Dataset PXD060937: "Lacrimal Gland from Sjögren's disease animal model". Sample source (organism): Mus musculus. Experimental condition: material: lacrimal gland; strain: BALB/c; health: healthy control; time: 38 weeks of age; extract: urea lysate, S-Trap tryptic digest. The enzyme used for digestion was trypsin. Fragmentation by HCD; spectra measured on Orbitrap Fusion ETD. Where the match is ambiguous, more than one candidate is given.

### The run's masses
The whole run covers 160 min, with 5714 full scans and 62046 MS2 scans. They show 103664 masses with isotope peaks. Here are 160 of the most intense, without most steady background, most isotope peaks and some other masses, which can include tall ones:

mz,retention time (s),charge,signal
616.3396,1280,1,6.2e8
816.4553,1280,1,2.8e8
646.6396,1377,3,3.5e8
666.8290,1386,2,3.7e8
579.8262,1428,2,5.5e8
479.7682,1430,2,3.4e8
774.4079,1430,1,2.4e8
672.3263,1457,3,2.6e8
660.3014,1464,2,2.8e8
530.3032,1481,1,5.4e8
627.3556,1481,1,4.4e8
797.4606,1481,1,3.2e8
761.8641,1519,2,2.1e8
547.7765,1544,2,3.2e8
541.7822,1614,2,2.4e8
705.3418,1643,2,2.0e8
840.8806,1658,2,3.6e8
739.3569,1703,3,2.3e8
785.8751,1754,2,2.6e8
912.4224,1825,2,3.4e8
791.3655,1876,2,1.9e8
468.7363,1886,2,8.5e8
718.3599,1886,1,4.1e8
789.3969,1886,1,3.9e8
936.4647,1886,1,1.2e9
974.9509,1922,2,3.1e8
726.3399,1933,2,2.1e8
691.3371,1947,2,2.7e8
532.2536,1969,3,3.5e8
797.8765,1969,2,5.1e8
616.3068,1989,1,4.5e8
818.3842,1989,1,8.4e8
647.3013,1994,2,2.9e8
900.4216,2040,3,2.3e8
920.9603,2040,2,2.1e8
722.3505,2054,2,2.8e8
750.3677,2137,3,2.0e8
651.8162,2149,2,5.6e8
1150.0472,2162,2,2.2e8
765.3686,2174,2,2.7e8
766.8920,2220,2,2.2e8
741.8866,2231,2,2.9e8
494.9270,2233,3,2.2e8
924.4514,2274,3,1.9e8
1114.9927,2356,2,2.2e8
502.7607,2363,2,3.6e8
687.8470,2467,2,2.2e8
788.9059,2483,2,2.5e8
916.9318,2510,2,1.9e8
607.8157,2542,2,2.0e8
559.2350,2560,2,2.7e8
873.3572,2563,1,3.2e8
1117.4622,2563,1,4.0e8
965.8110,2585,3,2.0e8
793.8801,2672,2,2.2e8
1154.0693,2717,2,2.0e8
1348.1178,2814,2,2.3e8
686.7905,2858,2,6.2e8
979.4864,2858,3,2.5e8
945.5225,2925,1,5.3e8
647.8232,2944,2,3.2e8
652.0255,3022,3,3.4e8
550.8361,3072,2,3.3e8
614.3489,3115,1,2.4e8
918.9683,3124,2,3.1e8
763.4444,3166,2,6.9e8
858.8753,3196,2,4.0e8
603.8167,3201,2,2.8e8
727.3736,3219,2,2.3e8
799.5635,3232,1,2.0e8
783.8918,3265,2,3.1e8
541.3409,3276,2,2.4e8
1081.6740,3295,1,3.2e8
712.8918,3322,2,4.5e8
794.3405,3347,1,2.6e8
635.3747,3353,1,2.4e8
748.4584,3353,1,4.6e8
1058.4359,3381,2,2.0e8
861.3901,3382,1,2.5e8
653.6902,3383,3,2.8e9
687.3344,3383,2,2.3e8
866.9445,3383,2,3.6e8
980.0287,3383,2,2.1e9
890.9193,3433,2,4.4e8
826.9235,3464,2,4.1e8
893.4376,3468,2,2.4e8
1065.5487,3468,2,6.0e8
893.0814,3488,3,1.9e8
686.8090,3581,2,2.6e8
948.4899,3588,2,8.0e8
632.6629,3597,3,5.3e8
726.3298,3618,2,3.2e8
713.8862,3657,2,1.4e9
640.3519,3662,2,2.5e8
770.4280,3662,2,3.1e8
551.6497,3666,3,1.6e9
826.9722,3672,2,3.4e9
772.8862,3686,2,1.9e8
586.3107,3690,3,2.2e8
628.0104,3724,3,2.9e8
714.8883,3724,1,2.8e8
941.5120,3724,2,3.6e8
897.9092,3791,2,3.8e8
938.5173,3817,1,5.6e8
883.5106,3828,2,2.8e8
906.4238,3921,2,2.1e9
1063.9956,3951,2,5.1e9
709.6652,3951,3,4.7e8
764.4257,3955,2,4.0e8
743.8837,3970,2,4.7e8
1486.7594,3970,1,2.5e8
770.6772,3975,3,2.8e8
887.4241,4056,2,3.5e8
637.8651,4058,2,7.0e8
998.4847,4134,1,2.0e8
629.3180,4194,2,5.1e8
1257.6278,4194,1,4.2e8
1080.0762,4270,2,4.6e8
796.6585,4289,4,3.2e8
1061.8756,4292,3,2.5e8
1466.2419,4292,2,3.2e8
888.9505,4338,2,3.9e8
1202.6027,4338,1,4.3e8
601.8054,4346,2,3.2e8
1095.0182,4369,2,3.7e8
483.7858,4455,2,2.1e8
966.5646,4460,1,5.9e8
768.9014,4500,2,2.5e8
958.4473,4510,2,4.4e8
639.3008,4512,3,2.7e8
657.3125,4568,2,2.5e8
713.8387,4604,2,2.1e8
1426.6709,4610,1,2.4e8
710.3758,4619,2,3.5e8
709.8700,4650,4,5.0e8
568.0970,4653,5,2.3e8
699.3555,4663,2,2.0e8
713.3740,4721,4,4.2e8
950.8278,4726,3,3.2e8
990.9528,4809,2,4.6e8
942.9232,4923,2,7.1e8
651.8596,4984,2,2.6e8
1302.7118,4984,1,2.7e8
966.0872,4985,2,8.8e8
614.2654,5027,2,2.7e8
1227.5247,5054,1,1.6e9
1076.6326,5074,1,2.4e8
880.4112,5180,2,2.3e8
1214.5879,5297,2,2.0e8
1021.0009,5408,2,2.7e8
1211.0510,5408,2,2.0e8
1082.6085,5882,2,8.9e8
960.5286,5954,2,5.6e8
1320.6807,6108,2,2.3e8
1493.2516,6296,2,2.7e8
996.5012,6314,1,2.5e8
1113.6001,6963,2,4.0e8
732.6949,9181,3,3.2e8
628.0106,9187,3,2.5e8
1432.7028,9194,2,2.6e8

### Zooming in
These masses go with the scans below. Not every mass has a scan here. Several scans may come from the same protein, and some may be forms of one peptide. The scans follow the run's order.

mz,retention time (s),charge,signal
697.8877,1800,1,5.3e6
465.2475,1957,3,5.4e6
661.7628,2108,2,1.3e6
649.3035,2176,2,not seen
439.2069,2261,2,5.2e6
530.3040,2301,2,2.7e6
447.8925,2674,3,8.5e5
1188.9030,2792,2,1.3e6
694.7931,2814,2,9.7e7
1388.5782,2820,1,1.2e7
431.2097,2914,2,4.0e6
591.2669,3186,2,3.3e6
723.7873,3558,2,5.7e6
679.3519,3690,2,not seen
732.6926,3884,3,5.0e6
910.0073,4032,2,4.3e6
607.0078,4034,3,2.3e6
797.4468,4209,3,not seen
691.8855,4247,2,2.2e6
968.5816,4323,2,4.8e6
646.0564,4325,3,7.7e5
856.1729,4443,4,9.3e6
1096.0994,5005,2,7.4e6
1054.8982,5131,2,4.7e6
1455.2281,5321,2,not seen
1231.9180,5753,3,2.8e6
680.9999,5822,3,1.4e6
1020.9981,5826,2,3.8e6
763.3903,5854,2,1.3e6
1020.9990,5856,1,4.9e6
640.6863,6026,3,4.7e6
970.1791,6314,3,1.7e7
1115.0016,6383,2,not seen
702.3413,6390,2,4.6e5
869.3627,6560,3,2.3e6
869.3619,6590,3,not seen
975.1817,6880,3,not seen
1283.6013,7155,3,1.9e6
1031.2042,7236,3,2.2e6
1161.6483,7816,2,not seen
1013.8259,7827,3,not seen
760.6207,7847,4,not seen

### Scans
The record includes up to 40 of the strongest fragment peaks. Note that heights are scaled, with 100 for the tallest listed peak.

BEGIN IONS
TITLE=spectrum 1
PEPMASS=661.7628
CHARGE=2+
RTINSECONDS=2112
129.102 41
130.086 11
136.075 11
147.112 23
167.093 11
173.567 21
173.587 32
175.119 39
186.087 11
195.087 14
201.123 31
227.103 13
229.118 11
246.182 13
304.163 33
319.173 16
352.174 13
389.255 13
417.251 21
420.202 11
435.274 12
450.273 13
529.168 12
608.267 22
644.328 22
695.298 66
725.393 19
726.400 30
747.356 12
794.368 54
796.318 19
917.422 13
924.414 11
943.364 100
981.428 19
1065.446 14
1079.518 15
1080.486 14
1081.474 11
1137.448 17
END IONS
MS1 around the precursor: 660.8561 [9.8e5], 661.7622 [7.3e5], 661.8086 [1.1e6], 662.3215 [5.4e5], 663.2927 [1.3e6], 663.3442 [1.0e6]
Identified fragments: 943.364 is y9+; 695.298 is y7+; 794.368 is y8+; 175.119 is y1+; 608.267 is y6+; 1137.448 is y11+; 529.168 is b5+; 420.202 is y4+; 186.087 is b2+
Candidates, best first:
- GQGHC(mmts)VSGMGMGR: firm

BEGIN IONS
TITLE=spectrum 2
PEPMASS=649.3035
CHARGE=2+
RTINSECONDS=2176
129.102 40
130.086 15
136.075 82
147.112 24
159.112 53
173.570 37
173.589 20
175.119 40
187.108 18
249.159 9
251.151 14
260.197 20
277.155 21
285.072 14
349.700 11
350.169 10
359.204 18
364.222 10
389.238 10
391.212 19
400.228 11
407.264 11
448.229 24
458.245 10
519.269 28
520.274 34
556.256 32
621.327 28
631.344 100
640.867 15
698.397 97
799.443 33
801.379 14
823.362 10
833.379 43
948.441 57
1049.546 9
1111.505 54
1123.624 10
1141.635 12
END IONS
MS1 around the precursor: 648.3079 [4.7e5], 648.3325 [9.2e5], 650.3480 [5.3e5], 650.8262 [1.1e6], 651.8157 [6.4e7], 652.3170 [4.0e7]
Identified fragments: 698.397 is y6+; 136.075 is immonium Y; 948.441 is y8+; 1111.505 is y9+; 159.112 is a2+; 175.119 is y1+; 799.443 is y7+; 556.256 is y9++; 359.204 is y3+; 187.108 is b2+; 400.228 is y7++; 349.700 is y6++; 350.169 is b3+
Candidates, best first:
- SVYC(mmts)TPNKPSR: firm

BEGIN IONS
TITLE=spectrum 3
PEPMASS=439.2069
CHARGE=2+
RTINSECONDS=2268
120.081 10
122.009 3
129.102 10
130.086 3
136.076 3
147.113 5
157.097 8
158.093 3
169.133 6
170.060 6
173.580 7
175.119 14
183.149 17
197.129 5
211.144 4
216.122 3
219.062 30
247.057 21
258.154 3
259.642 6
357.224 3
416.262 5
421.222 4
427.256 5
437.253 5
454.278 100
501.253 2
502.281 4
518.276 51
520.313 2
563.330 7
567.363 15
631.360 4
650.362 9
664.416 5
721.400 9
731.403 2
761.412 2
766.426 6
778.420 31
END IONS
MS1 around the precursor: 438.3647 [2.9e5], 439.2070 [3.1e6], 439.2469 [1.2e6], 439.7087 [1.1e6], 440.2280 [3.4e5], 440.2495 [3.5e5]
Identified fragments: 454.278 is y4-CH4SO+; 518.276 is y4+; 219.062 is a2+; 247.057 is b2+; 567.363 is y5-CH4SO+; 175.119 is y1+; 259.642 is y4++; 664.416 is y6-CH4SO+; 421.222 is y3+; 631.360 is y5+; 122.009 is a1+; 357.224 is y3-CH4SO+; 258.154 is y2-CH4SO+; 158.093 is y1-NH3+; 501.253 is y4-NH3+
Candidates, best first:
- C(mmts)PIPVM(ox)R: firm

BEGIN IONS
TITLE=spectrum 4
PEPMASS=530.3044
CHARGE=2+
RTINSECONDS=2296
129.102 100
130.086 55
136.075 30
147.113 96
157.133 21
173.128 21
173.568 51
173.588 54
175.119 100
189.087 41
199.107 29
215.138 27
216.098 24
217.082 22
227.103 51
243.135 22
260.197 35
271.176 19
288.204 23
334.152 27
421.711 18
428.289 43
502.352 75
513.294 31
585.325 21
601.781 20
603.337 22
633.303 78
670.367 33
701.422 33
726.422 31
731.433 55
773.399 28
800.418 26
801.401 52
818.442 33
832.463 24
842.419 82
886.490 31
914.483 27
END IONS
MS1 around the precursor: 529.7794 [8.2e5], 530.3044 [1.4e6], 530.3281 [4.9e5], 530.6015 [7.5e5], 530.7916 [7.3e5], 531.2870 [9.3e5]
Identified fragments: 129.102 is y1-H2O+; 147.113 is y1+; 731.433 is y6+; 130.086 is y1-NH3+; 260.197 is y2+; 800.418 is b8+; 216.098 is b3+; 603.337 is y5+; 585.325 is y5-H2O+
Candidates, best first:
- GASLKDEVLK: firm

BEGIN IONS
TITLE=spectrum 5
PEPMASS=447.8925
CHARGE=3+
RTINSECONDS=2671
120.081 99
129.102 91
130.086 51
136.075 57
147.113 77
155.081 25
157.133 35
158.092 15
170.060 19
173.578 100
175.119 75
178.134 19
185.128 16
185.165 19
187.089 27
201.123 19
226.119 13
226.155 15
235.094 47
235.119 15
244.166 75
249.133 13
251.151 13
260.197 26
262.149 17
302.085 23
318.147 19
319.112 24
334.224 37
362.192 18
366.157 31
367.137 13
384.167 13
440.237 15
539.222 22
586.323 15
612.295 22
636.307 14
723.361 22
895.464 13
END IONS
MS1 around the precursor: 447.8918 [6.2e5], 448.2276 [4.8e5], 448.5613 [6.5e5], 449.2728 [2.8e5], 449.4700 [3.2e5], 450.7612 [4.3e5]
Identified fragments: 129.102 is y1-H2O+; 147.113 is y1+; 130.086 is y1-NH3+; 235.094 is a2+; 260.197 is y2+; 362.192 is y6++; 586.323 is y5+; 895.464 is y8+
Candidates, best first:
- C(mmts)LALATHDNPLK: good

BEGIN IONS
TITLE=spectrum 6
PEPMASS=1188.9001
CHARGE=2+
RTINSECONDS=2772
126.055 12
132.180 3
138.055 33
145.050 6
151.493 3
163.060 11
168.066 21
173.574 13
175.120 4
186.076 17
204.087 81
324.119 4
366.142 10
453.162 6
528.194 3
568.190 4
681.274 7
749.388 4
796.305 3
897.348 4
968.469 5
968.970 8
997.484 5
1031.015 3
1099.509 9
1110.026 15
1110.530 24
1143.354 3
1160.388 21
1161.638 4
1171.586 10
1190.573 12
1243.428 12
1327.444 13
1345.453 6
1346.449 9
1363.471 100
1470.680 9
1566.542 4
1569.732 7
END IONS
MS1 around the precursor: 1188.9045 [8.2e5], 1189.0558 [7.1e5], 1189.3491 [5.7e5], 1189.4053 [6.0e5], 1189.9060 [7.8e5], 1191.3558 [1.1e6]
Identified fragments: 1363.471 is Y1+; 204.087 is HexNAc; 138.055 is HexNAc fragment; 1160.388 is Y0+; 168.066 is HexNAc-2H2O; 186.076 is HexNAc-H2O; 366.142 is HexHexNAc; 681.274 is y5+; 453.162 is y3+; 175.120 is y1+; 1566.542 is Y2+; 568.190 is y4+; 897.348 is y7+; 324.119 is y2+; 796.305 is y6+; 528.194 is Hex2HexNAc
Candidates, best first:
- N(HexNAc2Hex5)C(mmts)TDIDEC(mmts)R: good

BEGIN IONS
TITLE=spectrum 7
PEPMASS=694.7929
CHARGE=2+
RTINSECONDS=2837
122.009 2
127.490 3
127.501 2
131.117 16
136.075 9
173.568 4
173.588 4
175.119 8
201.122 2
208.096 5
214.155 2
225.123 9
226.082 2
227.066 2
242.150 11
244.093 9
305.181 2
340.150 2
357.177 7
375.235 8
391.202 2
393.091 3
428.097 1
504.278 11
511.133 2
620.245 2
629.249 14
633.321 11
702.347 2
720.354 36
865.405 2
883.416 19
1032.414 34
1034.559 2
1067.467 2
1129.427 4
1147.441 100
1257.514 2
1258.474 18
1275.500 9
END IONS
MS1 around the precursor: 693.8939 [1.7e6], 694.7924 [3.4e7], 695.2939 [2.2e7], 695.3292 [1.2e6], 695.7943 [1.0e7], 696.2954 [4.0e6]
Identified fragments: 1147.441 is y9+; 720.354 is y6+; 1032.414 is y8+; 883.416 is y7+; 1258.474 is y10-NH3+; 629.249 is y10-H2O++; 242.150 is b2+; 633.321 is y5+; 504.278 is y4+; 244.093 is internal QD; 136.075 is immonium Y; 1275.500 is y10+; 225.123 is b2-NH3+; 375.235 is y3+; 175.119 is y1+; 357.177 is b3+; 1129.427 is y9-H2O+; 393.091 is internal QDC(mmts); 214.155 is a2+; 702.347 is y6-H2O+; 340.150 is b3-NH3+; 201.122 is internal SI; 865.405 is y7-H2O+; 428.097 is internal DC(mmts)Y
Candidates, best first:
- IQDC(mmts)YSEESIR: firm

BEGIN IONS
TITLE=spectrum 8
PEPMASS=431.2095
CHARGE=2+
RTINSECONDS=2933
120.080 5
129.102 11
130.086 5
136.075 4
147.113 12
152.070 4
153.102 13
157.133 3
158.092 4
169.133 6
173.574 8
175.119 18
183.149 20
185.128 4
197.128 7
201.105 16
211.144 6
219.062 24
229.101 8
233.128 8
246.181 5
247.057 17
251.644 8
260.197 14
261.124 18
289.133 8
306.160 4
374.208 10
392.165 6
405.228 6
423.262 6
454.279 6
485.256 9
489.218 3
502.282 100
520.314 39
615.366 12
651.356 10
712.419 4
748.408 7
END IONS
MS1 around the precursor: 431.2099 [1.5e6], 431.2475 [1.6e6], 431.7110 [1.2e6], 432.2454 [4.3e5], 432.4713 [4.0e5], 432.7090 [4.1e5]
Against scan 3, this peptide measures about 15.99 Da lighter. Shared peaks include scan 3's b2+ and y1+. Moved by the same mass, divided by the ion's charge: scan 3's y3+ to 405.228, y4+ to 502.282, y4++ to 251.644, y5+ to 615.366.
Identified fragments: 502.282 is y4+; 219.062 is a2+; 183.149 is internal PI-CO; 175.119 is y1+; 247.057 is b2+; 615.366 is y5+; 485.256 is y4-NH3+; 251.644 is y4++; 289.133 is y2-NH3+; 197.128 is internal PV; 405.228 is y3+; 169.133 is internal PV-CO; 211.144 is internal PI; 158.092 is y1-NH3+; 712.419 is y6+; 306.160 is y2+
Candidates, best first:
- C(mmts)PIPVMR: firm

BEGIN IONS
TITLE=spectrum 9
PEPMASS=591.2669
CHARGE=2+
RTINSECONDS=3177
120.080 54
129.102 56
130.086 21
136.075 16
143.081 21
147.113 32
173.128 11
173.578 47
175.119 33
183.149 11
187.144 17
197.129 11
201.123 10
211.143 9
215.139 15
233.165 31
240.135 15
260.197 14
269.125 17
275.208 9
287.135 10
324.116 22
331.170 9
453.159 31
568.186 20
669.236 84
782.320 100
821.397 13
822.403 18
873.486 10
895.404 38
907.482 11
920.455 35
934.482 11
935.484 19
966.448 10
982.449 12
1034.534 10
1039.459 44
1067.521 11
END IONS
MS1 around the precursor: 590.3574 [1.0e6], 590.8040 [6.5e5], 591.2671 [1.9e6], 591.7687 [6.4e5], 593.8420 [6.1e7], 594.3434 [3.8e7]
Identified fragments: 782.320 is y6+; 669.236 is y5+; 1039.459 is y9+; 895.404 is y7+; 175.119 is y1+; 453.159 is y3+; 324.116 is y2+; 143.081 is b2+; 568.186 is y4+; 187.144 is internal LT-CO; 269.125 is b4-H2O+; 215.139 is internal LT; 982.449 is y8+; 173.128 is internal SL-CO; 197.129 is internal LT-H2O; 201.123 is internal SL; 287.135 is b4+
Candidates, best first:
- AAGSLLTDEC(mmts)R: firm

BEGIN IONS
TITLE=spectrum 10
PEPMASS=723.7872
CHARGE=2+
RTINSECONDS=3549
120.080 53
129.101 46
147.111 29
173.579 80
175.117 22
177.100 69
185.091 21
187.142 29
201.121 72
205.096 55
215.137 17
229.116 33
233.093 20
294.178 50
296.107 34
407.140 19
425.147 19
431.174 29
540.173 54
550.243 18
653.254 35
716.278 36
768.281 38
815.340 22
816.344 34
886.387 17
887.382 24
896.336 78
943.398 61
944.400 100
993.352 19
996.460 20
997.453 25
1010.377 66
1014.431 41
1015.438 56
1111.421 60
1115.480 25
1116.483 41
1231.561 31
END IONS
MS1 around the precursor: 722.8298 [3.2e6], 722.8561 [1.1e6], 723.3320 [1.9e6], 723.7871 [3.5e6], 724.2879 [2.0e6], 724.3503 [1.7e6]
Identified fragments: 896.336 is y8+; 177.100 is a2+; 1010.377 is y9+; 1111.421 is y10+; 205.096 is b2+; 540.173 is y4+; 120.080 is immonium F; 129.101 is y1-H2O+; 768.281 is y6+; 653.254 is y5+; 296.107 is y2+; 147.111 is y1+; 425.147 is y3+; 993.352 is y9-NH3+; 407.140 is y3-H2O+
Candidates, best first:
- GFMTNGADIDEC(mmts)K: firm

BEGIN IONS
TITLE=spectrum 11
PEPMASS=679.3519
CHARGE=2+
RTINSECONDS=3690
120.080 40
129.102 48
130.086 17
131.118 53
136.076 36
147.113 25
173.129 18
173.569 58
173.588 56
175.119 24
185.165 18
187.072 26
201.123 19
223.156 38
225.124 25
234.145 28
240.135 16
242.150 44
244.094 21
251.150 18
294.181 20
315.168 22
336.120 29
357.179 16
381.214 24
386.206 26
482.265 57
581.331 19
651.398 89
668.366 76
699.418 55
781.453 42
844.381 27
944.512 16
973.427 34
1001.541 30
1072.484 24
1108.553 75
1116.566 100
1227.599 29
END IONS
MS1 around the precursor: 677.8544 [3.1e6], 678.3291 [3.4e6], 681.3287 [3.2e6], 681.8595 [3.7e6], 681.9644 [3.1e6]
Identified fragments: 1116.566 is y10+; 668.366 is y6+; 482.265 is y4+; 129.102 is y1-H2O+; 242.150 is b2+; 781.453 is y7+; 120.080 is immonium F; 136.076 is immonium Y; 1001.541 is y9+; 1227.599 is y11-NH3+; 336.120 is internal DGY; 234.145 is y2+; 147.113 is y1+; 225.124 is b2-NH3+; 381.214 is y3+; 244.094 is internal QD; 581.331 is y5+; 201.123 is internal IS; 173.129 is internal IS-CO; 130.086 is y1-NH3+; 357.179 is b3+; 944.512 is y8+
Candidates, best first:
- LQDGYISVTFSK: firm

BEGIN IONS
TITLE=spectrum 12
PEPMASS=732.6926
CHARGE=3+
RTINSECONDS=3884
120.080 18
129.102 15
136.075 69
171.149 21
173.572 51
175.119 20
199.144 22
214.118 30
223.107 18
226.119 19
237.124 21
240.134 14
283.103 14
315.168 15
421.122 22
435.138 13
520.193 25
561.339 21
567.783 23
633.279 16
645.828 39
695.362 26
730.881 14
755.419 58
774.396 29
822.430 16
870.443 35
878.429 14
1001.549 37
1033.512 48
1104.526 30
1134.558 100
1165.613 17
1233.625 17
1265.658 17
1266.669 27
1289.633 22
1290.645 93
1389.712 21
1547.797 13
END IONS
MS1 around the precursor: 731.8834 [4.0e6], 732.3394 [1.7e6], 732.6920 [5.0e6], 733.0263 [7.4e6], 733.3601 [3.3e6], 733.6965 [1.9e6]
Identified fragments: -
Candidates, best first: no confident match

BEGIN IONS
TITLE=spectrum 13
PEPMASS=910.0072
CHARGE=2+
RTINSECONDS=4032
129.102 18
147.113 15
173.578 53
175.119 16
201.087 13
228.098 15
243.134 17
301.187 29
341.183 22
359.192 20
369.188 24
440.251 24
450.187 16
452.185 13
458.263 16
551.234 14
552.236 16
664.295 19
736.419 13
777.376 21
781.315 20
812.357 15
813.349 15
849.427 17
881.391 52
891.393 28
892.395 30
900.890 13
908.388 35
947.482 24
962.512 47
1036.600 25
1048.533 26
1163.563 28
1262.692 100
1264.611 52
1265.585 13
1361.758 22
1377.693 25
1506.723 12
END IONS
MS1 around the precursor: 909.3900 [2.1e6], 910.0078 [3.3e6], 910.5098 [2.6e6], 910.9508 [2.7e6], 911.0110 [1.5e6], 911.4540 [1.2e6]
Identified fragments: 1262.692 is y11+; 301.187 is y3+; 1036.600 is y9+; 440.251 is b5-H2O+; 1361.758 is y12+; 341.183 is b4-H2O+; 359.192 is b4+; 129.102 is y1-H2O+; 458.263 is b5+; 147.113 is y1+; 228.098 is b3-H2O+; 736.419 is internal PLHFQL
Candidates, best first:
- GTSIVVPEPLHFQLPGK: good
Looks chimeric with: EALELTDTGLLSGSEER/2 at m/z 910.45, with 175.119 is y1+; 201.087 is b2+; 664.295 is y6+; 777.376 is y7+; 947.482 is y9+; 1048.533 is y10+; 1163.563 is y11+; 1264.611 is y12+; 1377.693 is y13+; 1506.723 is y14+

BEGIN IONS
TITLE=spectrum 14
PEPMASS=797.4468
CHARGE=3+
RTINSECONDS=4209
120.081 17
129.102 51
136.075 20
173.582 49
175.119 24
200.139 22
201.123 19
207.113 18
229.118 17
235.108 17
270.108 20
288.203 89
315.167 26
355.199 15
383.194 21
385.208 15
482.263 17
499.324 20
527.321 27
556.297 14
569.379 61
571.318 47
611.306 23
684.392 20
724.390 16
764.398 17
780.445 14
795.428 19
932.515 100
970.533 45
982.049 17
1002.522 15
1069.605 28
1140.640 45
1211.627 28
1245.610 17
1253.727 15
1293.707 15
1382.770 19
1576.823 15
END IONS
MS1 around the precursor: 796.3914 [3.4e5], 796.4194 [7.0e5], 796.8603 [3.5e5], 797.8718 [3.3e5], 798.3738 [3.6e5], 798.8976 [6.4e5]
Identified fragments: 932.515 is y18++; 288.203 is y2+; 571.318 is y5+; 970.533 is y9+; 1140.640 is y11+; 1069.605 is y10+; 527.321 is b5+; 315.167 is b3+; 175.119 is y1+; 611.306 is internal PGDIVE; 200.139 is b2+; 383.194 is internal PGDI; 499.324 is a5+; 270.108 is internal PGD; 201.123 is internal DI-CO; 1382.770 is y13+; 982.049 is y19++; 229.118 is internal DI; 482.263 is internal PGDIV; 385.208 is internal GDIV; 1253.727 is y12+
Candidates, best first:
- AKDIVPGDIVEIAVGDKVPADIR: firm

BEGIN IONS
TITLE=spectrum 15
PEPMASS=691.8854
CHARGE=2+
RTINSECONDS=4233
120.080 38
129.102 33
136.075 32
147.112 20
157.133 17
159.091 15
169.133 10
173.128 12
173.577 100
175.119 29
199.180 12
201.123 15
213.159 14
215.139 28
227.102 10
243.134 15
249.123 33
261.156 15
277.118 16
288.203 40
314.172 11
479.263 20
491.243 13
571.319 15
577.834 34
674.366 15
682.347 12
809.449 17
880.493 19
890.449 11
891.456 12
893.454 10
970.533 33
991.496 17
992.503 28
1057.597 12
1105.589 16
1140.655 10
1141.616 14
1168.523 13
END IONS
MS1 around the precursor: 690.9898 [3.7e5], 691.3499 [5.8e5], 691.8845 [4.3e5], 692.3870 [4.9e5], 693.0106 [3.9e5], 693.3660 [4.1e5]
Against scan 14, the neutral mass is about 1007.56 Da lighter. Recurring here: that scan's y1+, y2+, y5+ and y9+.
Identified fragments: 288.203 is y2+; 970.533 is y9+; 175.119 is y1+; 215.139 is a2+; 243.134 is b2+; 571.319 is y5+; 314.172 is b3+
Candidates, best first:
- EIAVGDKVPADIR: firm

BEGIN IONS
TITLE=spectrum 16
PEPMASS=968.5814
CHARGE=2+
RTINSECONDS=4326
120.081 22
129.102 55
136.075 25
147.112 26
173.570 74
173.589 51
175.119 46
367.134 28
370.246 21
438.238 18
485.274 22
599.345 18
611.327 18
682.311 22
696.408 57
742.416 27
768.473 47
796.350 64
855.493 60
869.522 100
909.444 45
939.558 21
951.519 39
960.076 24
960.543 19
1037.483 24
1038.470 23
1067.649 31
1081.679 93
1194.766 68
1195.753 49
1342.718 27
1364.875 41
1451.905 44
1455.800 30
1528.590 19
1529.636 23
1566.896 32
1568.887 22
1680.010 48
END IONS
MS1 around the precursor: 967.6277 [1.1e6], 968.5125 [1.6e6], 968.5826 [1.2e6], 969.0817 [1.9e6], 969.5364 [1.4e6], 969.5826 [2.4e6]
Identified fragments: 869.522 is y8+; 1081.679 is y10+; 1194.766 is y11+; 855.493 is b8+; 1680.010 is y16+; 768.473 is y7+; 175.119 is y1+; 1451.905 is y14+; 1364.875 is y13+; 1566.896 is y15+; 1067.649 is b10+; 742.416 is b7+; 960.076 is parent-NH3++; 485.274 is b4+; 370.246 is b3+; 611.327 is b6-H2O+
Candidates, best first:
- KQLDSGLLLVTGPLVINR: firm

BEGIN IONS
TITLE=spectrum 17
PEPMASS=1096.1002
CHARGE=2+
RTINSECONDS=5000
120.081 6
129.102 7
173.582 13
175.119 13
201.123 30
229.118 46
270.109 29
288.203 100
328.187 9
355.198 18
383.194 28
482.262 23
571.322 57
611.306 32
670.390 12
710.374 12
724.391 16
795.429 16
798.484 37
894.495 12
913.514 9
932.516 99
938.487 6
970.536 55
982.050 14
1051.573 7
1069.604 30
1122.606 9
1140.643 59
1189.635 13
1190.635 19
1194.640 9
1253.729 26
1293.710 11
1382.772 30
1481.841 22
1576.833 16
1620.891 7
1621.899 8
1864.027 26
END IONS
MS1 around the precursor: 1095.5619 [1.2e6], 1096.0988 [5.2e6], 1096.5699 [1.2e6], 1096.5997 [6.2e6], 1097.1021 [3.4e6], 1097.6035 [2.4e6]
Compared with scan 14, this peptide measures about 199.13 Da lighter. Recurring here: scan 14's y5+, y9+, y10+, y11+, y12+, y13+, y18++ and y19++. Shifted by that mass: that scan's b5+ to 328.187 (b3+ here).
Identified fragments: 288.203 is y2+; 932.516 is y18++; 1140.643 is y11+; 571.322 is y5+; 970.536 is y9+; 229.118 is b2+; 798.484 is y7+; 611.306 is internal PGDIVE; 1069.604 is y10+; 201.123 is a2+; 1382.772 is y13+; 270.109 is internal PGD; 383.194 is internal PGDI; 1253.729 is y12+; 1864.027 is y18+; 482.262 is b5+; 1481.841 is y14+; 982.050 is y19++; 175.119 is y1+; 670.390 is y6+; 710.374 is b7+; 913.514 is y8+; 328.187 is b3+; 1122.606 is b11+; 1621.899 is b16+ iso1; 1620.891 is b16+; 1051.573 is b10+; 938.487 is b9+
Candidates, best first:
- DIVPGDIVEIAVGDKVPADIR: firm

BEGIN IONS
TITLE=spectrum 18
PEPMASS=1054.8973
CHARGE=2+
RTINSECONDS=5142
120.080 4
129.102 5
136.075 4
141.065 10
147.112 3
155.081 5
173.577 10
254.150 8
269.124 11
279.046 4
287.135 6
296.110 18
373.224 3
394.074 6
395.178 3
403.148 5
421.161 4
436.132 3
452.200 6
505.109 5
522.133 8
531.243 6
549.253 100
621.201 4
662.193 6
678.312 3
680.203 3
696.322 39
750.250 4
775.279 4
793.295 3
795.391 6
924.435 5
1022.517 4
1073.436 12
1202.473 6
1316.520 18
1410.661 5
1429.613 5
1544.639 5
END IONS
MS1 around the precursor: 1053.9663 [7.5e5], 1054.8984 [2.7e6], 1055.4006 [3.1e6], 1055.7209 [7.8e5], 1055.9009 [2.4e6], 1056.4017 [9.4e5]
Identified fragments: 549.253 is y5+; 696.322 is y6+; 296.110 is y2+; 1316.520 is y11+; 1073.436 is y9+; 269.124 is b3-H2O+; 141.065 is b2-H2O+; 254.150 is internal PGV; 522.133 is internal QC(mmts)ED; 795.391 is y7+; 452.200 is y4+; 1202.473 is y10+; 662.193 is b6-H2O+; 287.135 is b3+; 394.074 is internal C(mmts)ED; 129.102 is y1-H2O+; 155.081 is internal PG; 924.435 is y8+; 1429.613 is y12+; 403.148 is internal PGVC(mmts); 1544.639 is y13+; 775.279 is b7-H2O+; 279.046 is internal C(mmts)E; 120.080 is immonium F; 395.178 is y3+; 436.132 is b4+; 793.295 is b7+; 680.203 is b6+; 147.112 is y1+
Candidates, best first:
- GTQC(mmts)EDINEC(mmts)EVFPGVC(mmts)K: firm

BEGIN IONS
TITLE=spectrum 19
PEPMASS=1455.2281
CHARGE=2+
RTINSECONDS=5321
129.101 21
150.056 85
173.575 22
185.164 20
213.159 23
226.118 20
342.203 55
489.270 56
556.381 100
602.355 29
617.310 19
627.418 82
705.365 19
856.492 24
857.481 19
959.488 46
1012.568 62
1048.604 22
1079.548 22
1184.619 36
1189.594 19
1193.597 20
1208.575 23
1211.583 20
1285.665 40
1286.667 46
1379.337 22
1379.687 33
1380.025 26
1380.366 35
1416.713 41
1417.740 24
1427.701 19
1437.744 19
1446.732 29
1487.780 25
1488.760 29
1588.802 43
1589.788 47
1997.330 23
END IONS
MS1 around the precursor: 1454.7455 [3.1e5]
Identified fragments: 556.381 is y5+; 627.418 is y6+; 1012.568 is y10+; 489.270 is b4+; 342.203 is b3+; 1286.667 is y13+ iso1; 1588.802 is y16+; 1416.713 is y14+; 1285.665 is y13+; 1184.619 is y12+; 602.355 is b5+; 1446.732 is parent-NH3++; 1487.780 is y15+; 856.492 is y8+; 1208.575 is b10+; 213.159 is b2+; 1079.548 is b9+; 129.101 is y1-H2O+; 185.164 is a2+
Candidates, best first:
- IVEFLQSFDEITAMTGDGVNDAPALKK: firm

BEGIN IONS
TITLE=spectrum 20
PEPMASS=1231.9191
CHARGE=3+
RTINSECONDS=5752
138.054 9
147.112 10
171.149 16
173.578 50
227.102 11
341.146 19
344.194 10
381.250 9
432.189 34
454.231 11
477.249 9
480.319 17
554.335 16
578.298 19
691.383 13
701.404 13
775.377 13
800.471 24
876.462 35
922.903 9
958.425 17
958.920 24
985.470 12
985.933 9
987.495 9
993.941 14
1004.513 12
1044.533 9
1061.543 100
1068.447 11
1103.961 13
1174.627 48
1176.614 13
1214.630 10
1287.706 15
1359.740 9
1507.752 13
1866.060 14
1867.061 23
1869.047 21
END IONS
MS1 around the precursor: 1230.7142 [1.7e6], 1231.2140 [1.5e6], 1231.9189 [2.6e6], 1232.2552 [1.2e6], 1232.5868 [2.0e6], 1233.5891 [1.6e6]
Identified fragments: 1061.543 is y10+; 1174.627 is y11+; 876.462 is y8+; 432.189 is internal TQAM; 578.298 is y5+; 341.146 is internal PEN; 171.149 is a2+; 1287.706 is y12+; 1507.752 is y14+; 691.383 is y6+; 1004.513 is y9+; 454.231 is internal PENL; 227.102 is internal PE; 147.112 is y1+; 477.249 is y4+; 987.495 is y9-NH3+
Candidates, best first:
- VVPENLGLQEGTHELC(triox)YNAAC(mmts)ALIGQGQLTQAMK: speculative

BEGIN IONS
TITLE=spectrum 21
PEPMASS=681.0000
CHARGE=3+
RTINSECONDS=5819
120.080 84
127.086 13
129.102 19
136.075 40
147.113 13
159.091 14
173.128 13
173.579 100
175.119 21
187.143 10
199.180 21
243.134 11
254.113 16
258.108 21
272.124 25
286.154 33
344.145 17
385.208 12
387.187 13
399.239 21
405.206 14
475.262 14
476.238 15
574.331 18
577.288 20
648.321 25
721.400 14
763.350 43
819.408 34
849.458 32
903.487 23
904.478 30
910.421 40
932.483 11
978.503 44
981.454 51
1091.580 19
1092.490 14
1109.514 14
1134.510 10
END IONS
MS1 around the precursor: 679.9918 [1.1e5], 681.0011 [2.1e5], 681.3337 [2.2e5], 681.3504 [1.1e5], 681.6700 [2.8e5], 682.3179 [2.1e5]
Identified fragments: 120.080 is immonium F; 981.454 is y9+; 763.350 is y7+; 136.075 is immonium Y; 910.421 is y8+; 819.408 is b6+; 286.154 is b2+; 648.321 is y6+; 399.239 is b3+; 258.108 is internal QE; 577.288 is y5+; 129.102 is y1-H2O+; 476.238 is y4+; 159.091 is immonium W; 1092.490 is y10-NH3+; 1109.514 is y10+; 405.206 is y3+; 147.113 is y1+; 387.187 is y3-H2O+; 243.134 is internal EL; 932.483 is b7+
Candidates, best first:
- VWLYQELQAFDATAEEK: firm

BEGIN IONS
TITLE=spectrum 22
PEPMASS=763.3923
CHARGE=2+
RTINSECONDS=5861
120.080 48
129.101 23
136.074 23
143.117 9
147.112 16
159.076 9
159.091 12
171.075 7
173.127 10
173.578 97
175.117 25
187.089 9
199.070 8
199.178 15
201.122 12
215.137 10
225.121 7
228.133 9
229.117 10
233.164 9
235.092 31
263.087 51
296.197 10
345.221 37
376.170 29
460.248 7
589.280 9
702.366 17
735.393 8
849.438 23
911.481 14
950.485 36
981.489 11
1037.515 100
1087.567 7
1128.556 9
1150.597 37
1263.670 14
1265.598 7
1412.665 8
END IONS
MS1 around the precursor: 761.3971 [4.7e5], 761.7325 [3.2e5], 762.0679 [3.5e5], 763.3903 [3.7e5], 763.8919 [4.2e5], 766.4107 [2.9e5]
Identified fragments: 1037.515 is y9+; 263.087 is b2+; 120.080 is immonium F; 345.221 is y3+; 1150.597 is y10+; 950.485 is y8+; 235.092 is a2+; 376.170 is b3+; 175.117 is y1+; 849.438 is y7+; 702.366 is y6+; 1263.670 is y11+; 201.122 is internal IS; 173.127 is internal IS-CO; 589.280 is y5+; 1412.665 is y12+; 460.248 is y4+
Candidates, best first:
- LC(mmts)LISTFLEDGIR: firm

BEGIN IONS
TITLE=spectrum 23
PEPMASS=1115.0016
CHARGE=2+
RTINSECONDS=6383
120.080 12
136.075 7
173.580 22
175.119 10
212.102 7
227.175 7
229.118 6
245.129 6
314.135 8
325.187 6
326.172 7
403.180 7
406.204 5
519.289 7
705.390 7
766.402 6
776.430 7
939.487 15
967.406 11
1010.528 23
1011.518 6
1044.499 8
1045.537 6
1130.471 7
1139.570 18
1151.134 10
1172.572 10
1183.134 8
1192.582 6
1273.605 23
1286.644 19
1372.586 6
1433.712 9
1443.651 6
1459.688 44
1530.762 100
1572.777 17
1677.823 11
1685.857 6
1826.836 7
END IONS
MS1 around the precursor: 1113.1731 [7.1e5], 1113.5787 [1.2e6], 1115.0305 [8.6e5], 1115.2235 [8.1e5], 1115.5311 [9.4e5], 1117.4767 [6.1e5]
Identified fragments: 1530.762 is y14+; 1010.528 is y10+; 1286.644 is y12+; 1139.570 is y11+; 939.487 is y9+; 120.080 is immonium F; 1677.823 is y15+; 175.119 is y1+; 1433.712 is y13+; 314.135 is b3-H2O+; 705.390 is y7+; 776.430 is y8+; 136.075 is immonium Y; 519.289 is y5+; 403.180 is b4+; 1826.836 is y16+; 245.129 is y2-NH3+; 406.204 is y4+
Candidates, best first:
- TTEAC(mmts)FPFFEAYASVLSGSR: firm

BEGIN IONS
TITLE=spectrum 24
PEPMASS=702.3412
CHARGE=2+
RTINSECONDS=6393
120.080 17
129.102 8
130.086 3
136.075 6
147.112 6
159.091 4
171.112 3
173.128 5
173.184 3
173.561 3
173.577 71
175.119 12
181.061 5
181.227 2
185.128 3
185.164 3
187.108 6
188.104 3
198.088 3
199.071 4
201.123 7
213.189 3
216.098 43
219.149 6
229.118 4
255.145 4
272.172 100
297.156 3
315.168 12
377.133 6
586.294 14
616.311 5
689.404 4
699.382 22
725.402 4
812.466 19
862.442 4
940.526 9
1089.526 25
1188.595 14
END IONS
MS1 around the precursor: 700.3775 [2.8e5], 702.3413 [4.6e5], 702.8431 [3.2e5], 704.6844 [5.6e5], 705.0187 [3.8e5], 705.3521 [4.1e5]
Identified fragments: 272.172 is y2+; 216.098 is b2+; 1089.526 is y9+; 699.382 is y6+; 812.466 is y7+; 1188.595 is y10+; 586.294 is y5+; 315.168 is b3+; 175.119 is y1+; 940.526 is y8+; 377.133 is internal QVC(mmts); 255.145 is y2-NH3+; 199.071 is b2-NH3+; 297.156 is b3-H2O+; 185.128 is internal LA; 188.104 is a2+; 198.088 is b2-H2O+
Candidates, best first:
- SQVC(mmts)QILAQDPR: firm

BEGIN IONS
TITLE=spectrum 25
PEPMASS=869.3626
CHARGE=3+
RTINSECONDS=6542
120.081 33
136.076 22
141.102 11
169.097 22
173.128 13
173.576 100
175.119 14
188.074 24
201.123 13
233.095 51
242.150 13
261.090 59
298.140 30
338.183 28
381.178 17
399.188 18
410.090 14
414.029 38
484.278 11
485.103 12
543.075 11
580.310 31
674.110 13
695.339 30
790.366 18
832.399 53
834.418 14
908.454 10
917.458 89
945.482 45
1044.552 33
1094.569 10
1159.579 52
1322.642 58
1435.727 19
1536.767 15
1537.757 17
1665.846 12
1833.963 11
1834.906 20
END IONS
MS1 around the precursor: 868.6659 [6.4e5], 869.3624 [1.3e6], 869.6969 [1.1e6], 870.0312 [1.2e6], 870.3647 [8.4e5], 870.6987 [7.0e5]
Identified fragments: 917.458 is y15++; 261.090 is b2+; 1322.642 is y10+; 832.399 is y6+; 1159.579 is y9+; 233.095 is a2+; 945.482 is y7+; 414.029 is internal C(mmts)C(mmts)D; 1044.552 is y8+; 580.310 is y4+; 298.140 is internal PAE; 695.339 is y5+; 338.183 is y2+; 169.097 is internal PA; 136.076 is immonium Y; 1435.727 is y11+; 399.188 is internal PAET; 1537.757 is y12+ iso1; 1536.767 is y12+; 410.090 is b3+; 175.119 is y1+; 674.110 is b5+; 543.075 is internal EC(mmts)C(mmts)D; 141.102 is internal PA-CO; 908.454 is y15-H2O++
Candidates, best first:
- MEC(mmts)C(mmts)DVPAETLYDVLHDIEYR: firm

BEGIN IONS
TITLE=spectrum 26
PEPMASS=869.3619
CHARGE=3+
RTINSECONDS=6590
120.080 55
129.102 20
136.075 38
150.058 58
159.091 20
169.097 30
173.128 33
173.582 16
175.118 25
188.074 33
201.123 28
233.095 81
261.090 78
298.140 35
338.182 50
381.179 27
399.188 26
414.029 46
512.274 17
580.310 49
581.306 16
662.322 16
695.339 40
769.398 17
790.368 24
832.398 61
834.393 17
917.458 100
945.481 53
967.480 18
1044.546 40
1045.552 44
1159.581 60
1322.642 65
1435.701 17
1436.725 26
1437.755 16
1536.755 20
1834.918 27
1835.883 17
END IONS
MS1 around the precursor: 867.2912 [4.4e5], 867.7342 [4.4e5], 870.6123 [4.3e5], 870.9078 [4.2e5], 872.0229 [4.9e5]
The same precursor as scan 25. Recurring here: that scan's y5+, y6+, y7+, y8+, y9+, y10+, y12+ and y15++.
Identified fragments: 917.458 is y15++; 233.095 is a2+; 261.090 is b2+; 1322.642 is y10+; 832.398 is y6+; 1159.581 is y9+; 945.481 is y7+; 338.182 is y2+; 580.310 is y4+; 414.029 is internal C(mmts)C(mmts)D; 1045.552 is y8+ iso1; 1044.546 is y8+; 695.339 is y5+; 136.075 is immonium Y; 298.140 is internal PAE; 169.097 is internal PA; 399.188 is internal PAET; 175.118 is y1+; 1536.755 is y12+; 512.274 is internal PAETL
Candidates, best first:
- MEC(mmts)C(mmts)DVPAETLYDVLHDIEYR: firm

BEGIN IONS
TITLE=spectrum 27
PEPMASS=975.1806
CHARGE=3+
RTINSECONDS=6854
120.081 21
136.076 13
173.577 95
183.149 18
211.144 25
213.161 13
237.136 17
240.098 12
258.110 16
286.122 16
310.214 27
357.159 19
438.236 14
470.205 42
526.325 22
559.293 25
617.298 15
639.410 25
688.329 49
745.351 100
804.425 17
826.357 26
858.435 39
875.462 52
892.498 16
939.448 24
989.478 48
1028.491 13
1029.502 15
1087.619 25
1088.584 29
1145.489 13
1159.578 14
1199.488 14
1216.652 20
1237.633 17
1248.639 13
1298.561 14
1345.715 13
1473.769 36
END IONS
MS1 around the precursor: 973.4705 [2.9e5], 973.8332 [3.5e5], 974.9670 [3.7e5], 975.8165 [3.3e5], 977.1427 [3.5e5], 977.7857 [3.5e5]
Identified fragments: -
Candidates, best first: unknown
Some peaks fit a peptide that may have been co-isolated: VLAELLPQYLDQSC(mmts)FAVMLGGPEETR/3 at m/z 975.81, with 213.161 is b2+; 526.325 is b5+; 639.410 is b6+; 688.329 is y6+; 745.351 is y7+; 858.435 is y8+; 989.478 is y9+; 1159.578 is y11+

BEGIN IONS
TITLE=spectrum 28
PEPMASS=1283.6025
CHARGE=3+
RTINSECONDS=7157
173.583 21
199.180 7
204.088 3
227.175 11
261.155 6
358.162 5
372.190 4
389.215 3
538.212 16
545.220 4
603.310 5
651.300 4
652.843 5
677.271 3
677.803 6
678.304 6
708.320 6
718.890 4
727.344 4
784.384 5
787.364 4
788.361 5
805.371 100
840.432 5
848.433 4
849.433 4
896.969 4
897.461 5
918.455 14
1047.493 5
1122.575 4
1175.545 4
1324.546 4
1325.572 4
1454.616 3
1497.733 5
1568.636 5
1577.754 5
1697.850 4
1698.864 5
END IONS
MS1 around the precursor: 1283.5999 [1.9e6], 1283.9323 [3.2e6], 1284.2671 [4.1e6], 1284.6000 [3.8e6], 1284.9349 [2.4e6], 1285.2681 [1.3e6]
Identified fragments: 805.371 is y8+; 538.212 is y5+; 918.455 is y9+; 227.175 is b2+; 199.180 is a2+; 708.320 is y7+; 261.155 is y3+; 1047.493 is y10+; 840.432 is b16-H2O++; 1568.636 is y14+; 1497.733 is b14+; 358.162 is b3-H2O+; 1698.864 is b16+ iso1; 897.461 is b17-NH3++; 849.433 is b16++; 651.300 is y6+; 1175.545 is y11+; 372.190 is y4-NH3+; 545.220 is internal PGLC(mmts)Q; 1697.850 is b16+; 1324.546 is y12+; 896.969 is b17-H2O++; 389.215 is y4+
Candidates, best first:
- ILC(mmts)PGGEGFRPNPITVILEDIDEC(mmts)QELPGLC(mmts)QGGK: good

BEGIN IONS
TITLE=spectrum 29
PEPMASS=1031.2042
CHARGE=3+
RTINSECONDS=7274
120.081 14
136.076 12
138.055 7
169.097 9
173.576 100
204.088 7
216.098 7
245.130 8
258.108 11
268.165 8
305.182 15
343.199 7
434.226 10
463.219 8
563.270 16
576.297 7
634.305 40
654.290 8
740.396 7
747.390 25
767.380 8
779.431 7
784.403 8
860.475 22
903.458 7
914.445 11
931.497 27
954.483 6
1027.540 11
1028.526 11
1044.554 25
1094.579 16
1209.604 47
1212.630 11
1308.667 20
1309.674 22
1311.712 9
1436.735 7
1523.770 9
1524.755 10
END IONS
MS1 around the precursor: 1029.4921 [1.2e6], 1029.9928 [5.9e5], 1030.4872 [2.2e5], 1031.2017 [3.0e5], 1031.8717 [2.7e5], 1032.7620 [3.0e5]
Identified fragments: 1209.604 is y11+; 634.305 is y6+; 747.390 is y7+; 1044.554 is b9+; 1309.674 is y12+ iso1; 860.475 is y8+; 1308.667 is y12+; 1094.579 is y10+; 563.270 is y5+; 305.182 is y3+; 120.081 is immonium F; 136.076 is immonium Y; 1212.630 is b11+; 1027.540 is b9-NH3+; 258.108 is b3+; 914.445 is b8-NH3+; 434.226 is y4+; 1311.712 is b12+; 1523.770 is y14+; 169.097 is internal PA; 784.403 is b7+; 654.290 is b6-NH3+; 767.380 is b7-NH3+; 268.165 is internal PAV; 463.219 is internal DYAL; 216.098 is internal SQ; 1436.735 is y13+
Candidates, best first:
- AEGLWNLFLPAVSGLSQVDYALIAEETGK: firm

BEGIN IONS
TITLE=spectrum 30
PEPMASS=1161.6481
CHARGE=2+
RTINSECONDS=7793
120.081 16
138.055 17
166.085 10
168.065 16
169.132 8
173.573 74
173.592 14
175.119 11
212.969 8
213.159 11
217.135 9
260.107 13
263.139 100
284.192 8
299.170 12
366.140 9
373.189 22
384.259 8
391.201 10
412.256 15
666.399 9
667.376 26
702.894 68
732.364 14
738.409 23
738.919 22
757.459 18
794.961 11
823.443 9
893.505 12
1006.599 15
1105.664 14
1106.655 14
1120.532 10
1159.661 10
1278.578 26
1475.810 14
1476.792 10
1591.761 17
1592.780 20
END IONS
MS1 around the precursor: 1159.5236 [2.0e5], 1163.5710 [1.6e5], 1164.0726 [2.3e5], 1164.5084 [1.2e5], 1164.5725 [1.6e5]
Identified fragments: 263.139 is y2+; 373.189 is y3-H2O+; 120.081 is immonium F; 412.256 is b5+; 1006.599 is b11+; 1475.810 is b16+; 1105.664 is b12+; 893.505 is b10+; 299.170 is b4+; 391.201 is y3+; 166.085 is y1+; 384.259 is a5+
Candidates, best first:
- ALGGIGPVDLLVNNAALVIMQPF: good

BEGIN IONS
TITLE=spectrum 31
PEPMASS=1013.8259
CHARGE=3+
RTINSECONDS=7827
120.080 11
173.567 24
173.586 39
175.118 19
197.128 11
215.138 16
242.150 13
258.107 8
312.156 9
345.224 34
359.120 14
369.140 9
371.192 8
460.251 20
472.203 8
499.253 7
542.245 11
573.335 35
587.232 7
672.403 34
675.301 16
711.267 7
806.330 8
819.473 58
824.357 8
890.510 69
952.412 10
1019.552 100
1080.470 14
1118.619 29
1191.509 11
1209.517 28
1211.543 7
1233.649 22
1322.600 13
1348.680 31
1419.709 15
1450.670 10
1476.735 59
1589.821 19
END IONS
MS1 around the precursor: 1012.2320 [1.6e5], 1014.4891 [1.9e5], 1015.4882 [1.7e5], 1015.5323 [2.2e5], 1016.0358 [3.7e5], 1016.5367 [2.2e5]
Identified fragments: 1019.552 is y9+; 890.510 is y8+; 1476.735 is y14+; 819.473 is y7+; 573.335 is y5+; 345.224 is y3+; 672.403 is y6+; 1348.680 is y12+; 1118.619 is y10+; 1209.517 is b10+; 1233.649 is y11+; 460.251 is y4+; 175.118 is y1+; 1589.821 is y15+; 215.138 is a2+; 675.301 is b6-H2O+; 1419.709 is y13+; 1080.470 is b9+; 359.120 is internal GADD; 242.150 is internal LQ; 1322.600 is b11+; 120.080 is immonium F; 1191.509 is b10-H2O+; 952.412 is b8+; 1450.670 is b12+; 312.156 is b3-H2O+; 824.357 is b7+; 258.107 is internal QE; 371.192 is internal QEL; 806.330 is b7-H2O+; 499.253 is internal QQEL
Candidates, best first:
- EISFDTMQQELQIGADDVEAFVIDAVR: firm

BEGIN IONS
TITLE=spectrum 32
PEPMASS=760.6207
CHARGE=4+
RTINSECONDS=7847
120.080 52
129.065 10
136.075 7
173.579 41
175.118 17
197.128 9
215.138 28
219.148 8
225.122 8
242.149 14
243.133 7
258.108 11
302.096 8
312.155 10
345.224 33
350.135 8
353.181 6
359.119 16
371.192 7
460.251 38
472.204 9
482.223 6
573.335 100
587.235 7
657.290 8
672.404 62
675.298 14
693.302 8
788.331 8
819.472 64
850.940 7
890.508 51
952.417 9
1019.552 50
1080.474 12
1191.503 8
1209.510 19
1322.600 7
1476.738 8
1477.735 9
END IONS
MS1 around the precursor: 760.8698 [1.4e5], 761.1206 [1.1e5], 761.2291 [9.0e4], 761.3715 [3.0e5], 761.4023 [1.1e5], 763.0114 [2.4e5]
The same neutral mass as scan 31, at another charge and at about the same time. Shared peaks include scan 31's y3+, y4+, y5+, y6+, y7+, y8+, y9+ and y14+.
Identified fragments: 573.335 is y5+; 819.472 is y7+; 672.404 is y6+; 120.080 is immonium F; 890.508 is y8+; 1019.552 is y9+; 460.251 is y4+; 345.224 is y3+; 215.138 is a2+; 1209.510 is b10+; 175.118 is y1+; 359.119 is internal GADD; 675.298 is b6-H2O+; 242.149 is internal LQ; 1080.474 is b9+; 258.108 is internal QE; 312.155 is b3-H2O+; 129.065 is internal GA; 1477.735 is y14+ iso1; 952.417 is b8+; 302.096 is internal ADD; 225.122 is b2-H2O+; 693.302 is b6+; 350.135 is internal SFD; 1191.503 is b10-H2O+; 1476.738 is y14+; 1322.600 is b11+; 243.133 is b2+; 371.192 is internal QEL; 353.181 is internal QEL-H2O
Candidates, best first:
- EISFDTMQQELQIGADDVEAFVIDAVR: firm

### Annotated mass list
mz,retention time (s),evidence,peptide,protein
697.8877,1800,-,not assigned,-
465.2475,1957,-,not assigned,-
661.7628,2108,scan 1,GQGHC(mmts)VSGMGMGR,Fbn1
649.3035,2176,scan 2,SVYC(mmts)TPNKPSR,Atp2a2
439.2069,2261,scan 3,C(mmts)PIPVM(ox)R,Uncharacterized protein (A0ABJ3HPG1)
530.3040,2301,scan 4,GASLKDEVLK,Rps2
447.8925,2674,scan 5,C(mmts)LALATHDNPLK,Atp2a2
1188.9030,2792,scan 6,N(HexNAc2Hex5)C(mmts)TDIDEC(mmts)R,Fbn1 (or a close relative)
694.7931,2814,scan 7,IQDC(mmts)YSEESIR,Scgb2b7
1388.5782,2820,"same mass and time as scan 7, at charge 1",IQDC(mmts)YSEESIR,Scgb2b7
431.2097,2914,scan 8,C(mmts)PIPVMR,Uncharacterized protein (A0ABJ3HPG1)
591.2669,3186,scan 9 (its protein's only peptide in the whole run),AAGSLLTDEC(mmts)R,Macrod1 (rests on one peptide)
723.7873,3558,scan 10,GFMTNGADIDEC(mmts)K,Fbn1
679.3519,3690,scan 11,LQDGYISVTFSK,Uncharacterized protein (A0ABJ3HPG1)
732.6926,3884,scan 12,not assigned,-
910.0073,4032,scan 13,GTSIVVPEPLHFQLPGK,Ufsp2
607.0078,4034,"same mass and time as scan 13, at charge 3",GTSIVVPEPLHFQLPGK,Ufsp2
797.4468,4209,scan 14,AKDIVPGDIVEIAVGDKVPADIR,Atp2a2
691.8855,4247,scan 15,EIAVGDKVPADIR,Atp2a2
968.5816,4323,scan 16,KQLDSGLLLVTGPLVINR,Rpl6
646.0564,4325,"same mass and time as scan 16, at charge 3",KQLDSGLLLVTGPLVINR,Rpl6
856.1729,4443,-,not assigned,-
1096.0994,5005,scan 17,DIVPGDIVEIAVGDKVPADIR,Atp2a2
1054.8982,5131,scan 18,GTQC(mmts)EDINEC(mmts)EVFPGVC(mmts)K,Fbn1
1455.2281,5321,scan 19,IVEFLQSFDEITAMTGDGVNDAPALKK,Atp2a2
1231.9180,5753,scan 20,VVPENLGLQEGTHELC(triox)YNAAC(mmts)ALIGQGQLTQAMK (only a guess),"Srp72, if the peptide is right"
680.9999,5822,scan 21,VWLYQELQAFDATAEEK,Scgb2b7
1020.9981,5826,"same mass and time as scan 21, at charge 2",VWLYQELQAFDATAEEK,Scgb2b7
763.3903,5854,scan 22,LC(mmts)LISTFLEDGIR,Surf4
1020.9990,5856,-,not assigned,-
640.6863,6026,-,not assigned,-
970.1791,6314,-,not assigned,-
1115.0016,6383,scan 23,TTEAC(mmts)FPFFEAYASVLSGSR,Scgb2b7
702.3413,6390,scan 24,SQVC(mmts)QILAQDPR,Uncharacterized protein (A0ABJ3HPG1)
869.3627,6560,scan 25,MEC(mmts)C(mmts)DVPAETLYDVLHDIEYR,Stard10
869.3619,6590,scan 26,MEC(mmts)C(mmts)DVPAETLYDVLHDIEYR,Stard10
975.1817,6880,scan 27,not assigned,-
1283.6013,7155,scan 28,ILC(mmts)PGGEGFRPNPITVILEDIDEC(mmts)QELPGLC(mmts)QGGK,Fbn1
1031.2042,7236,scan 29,AEGLWNLFLPAVSGLSQVDYALIAEETGK,Acad11
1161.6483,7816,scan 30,ALGGIGPVDLLVNNAALVIMQPF,Cbr2
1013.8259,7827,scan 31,EISFDTMQQELQIGADDVEAFVIDAVR,Eif3m
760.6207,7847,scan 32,EISFDTMQQELQIGADDVEAFVIDAVR,Eif3m

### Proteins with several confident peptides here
- Scans 1, 6, 10, 18 and 28: 5 peptides of Fibrillin-1 (Fbn1, Q61554). These scans cover residues 907-924, 1069-1077, 1589-1623, 2397-2409 and 2684-2696 of its 2873 residues. 1 of the peptides could also come from a close relative.
- Scans 2, 5, 14, 15, 17 and 19: 6 peptides of Sarcoplasmic/endoplasmic reticulum calcium ATPase 2 (Atp2a2, O55143). These scans cover residues 142-164, 495-505, 560-571 and 686-712 of its 1044 residues.
- Scans 3, 8, 11 and 24: 3 peptides of Uncharacterized protein (A0ABJ3HPG1). These scans cover residues 88-111 and 123-129 of its 150 residues.
- Scans 7, 21 and 23: 3 peptides of ABPBG7 (Scgb2b7, D3YYY1). These scans cover residues 20-56 and 62-72 of its 112 residues.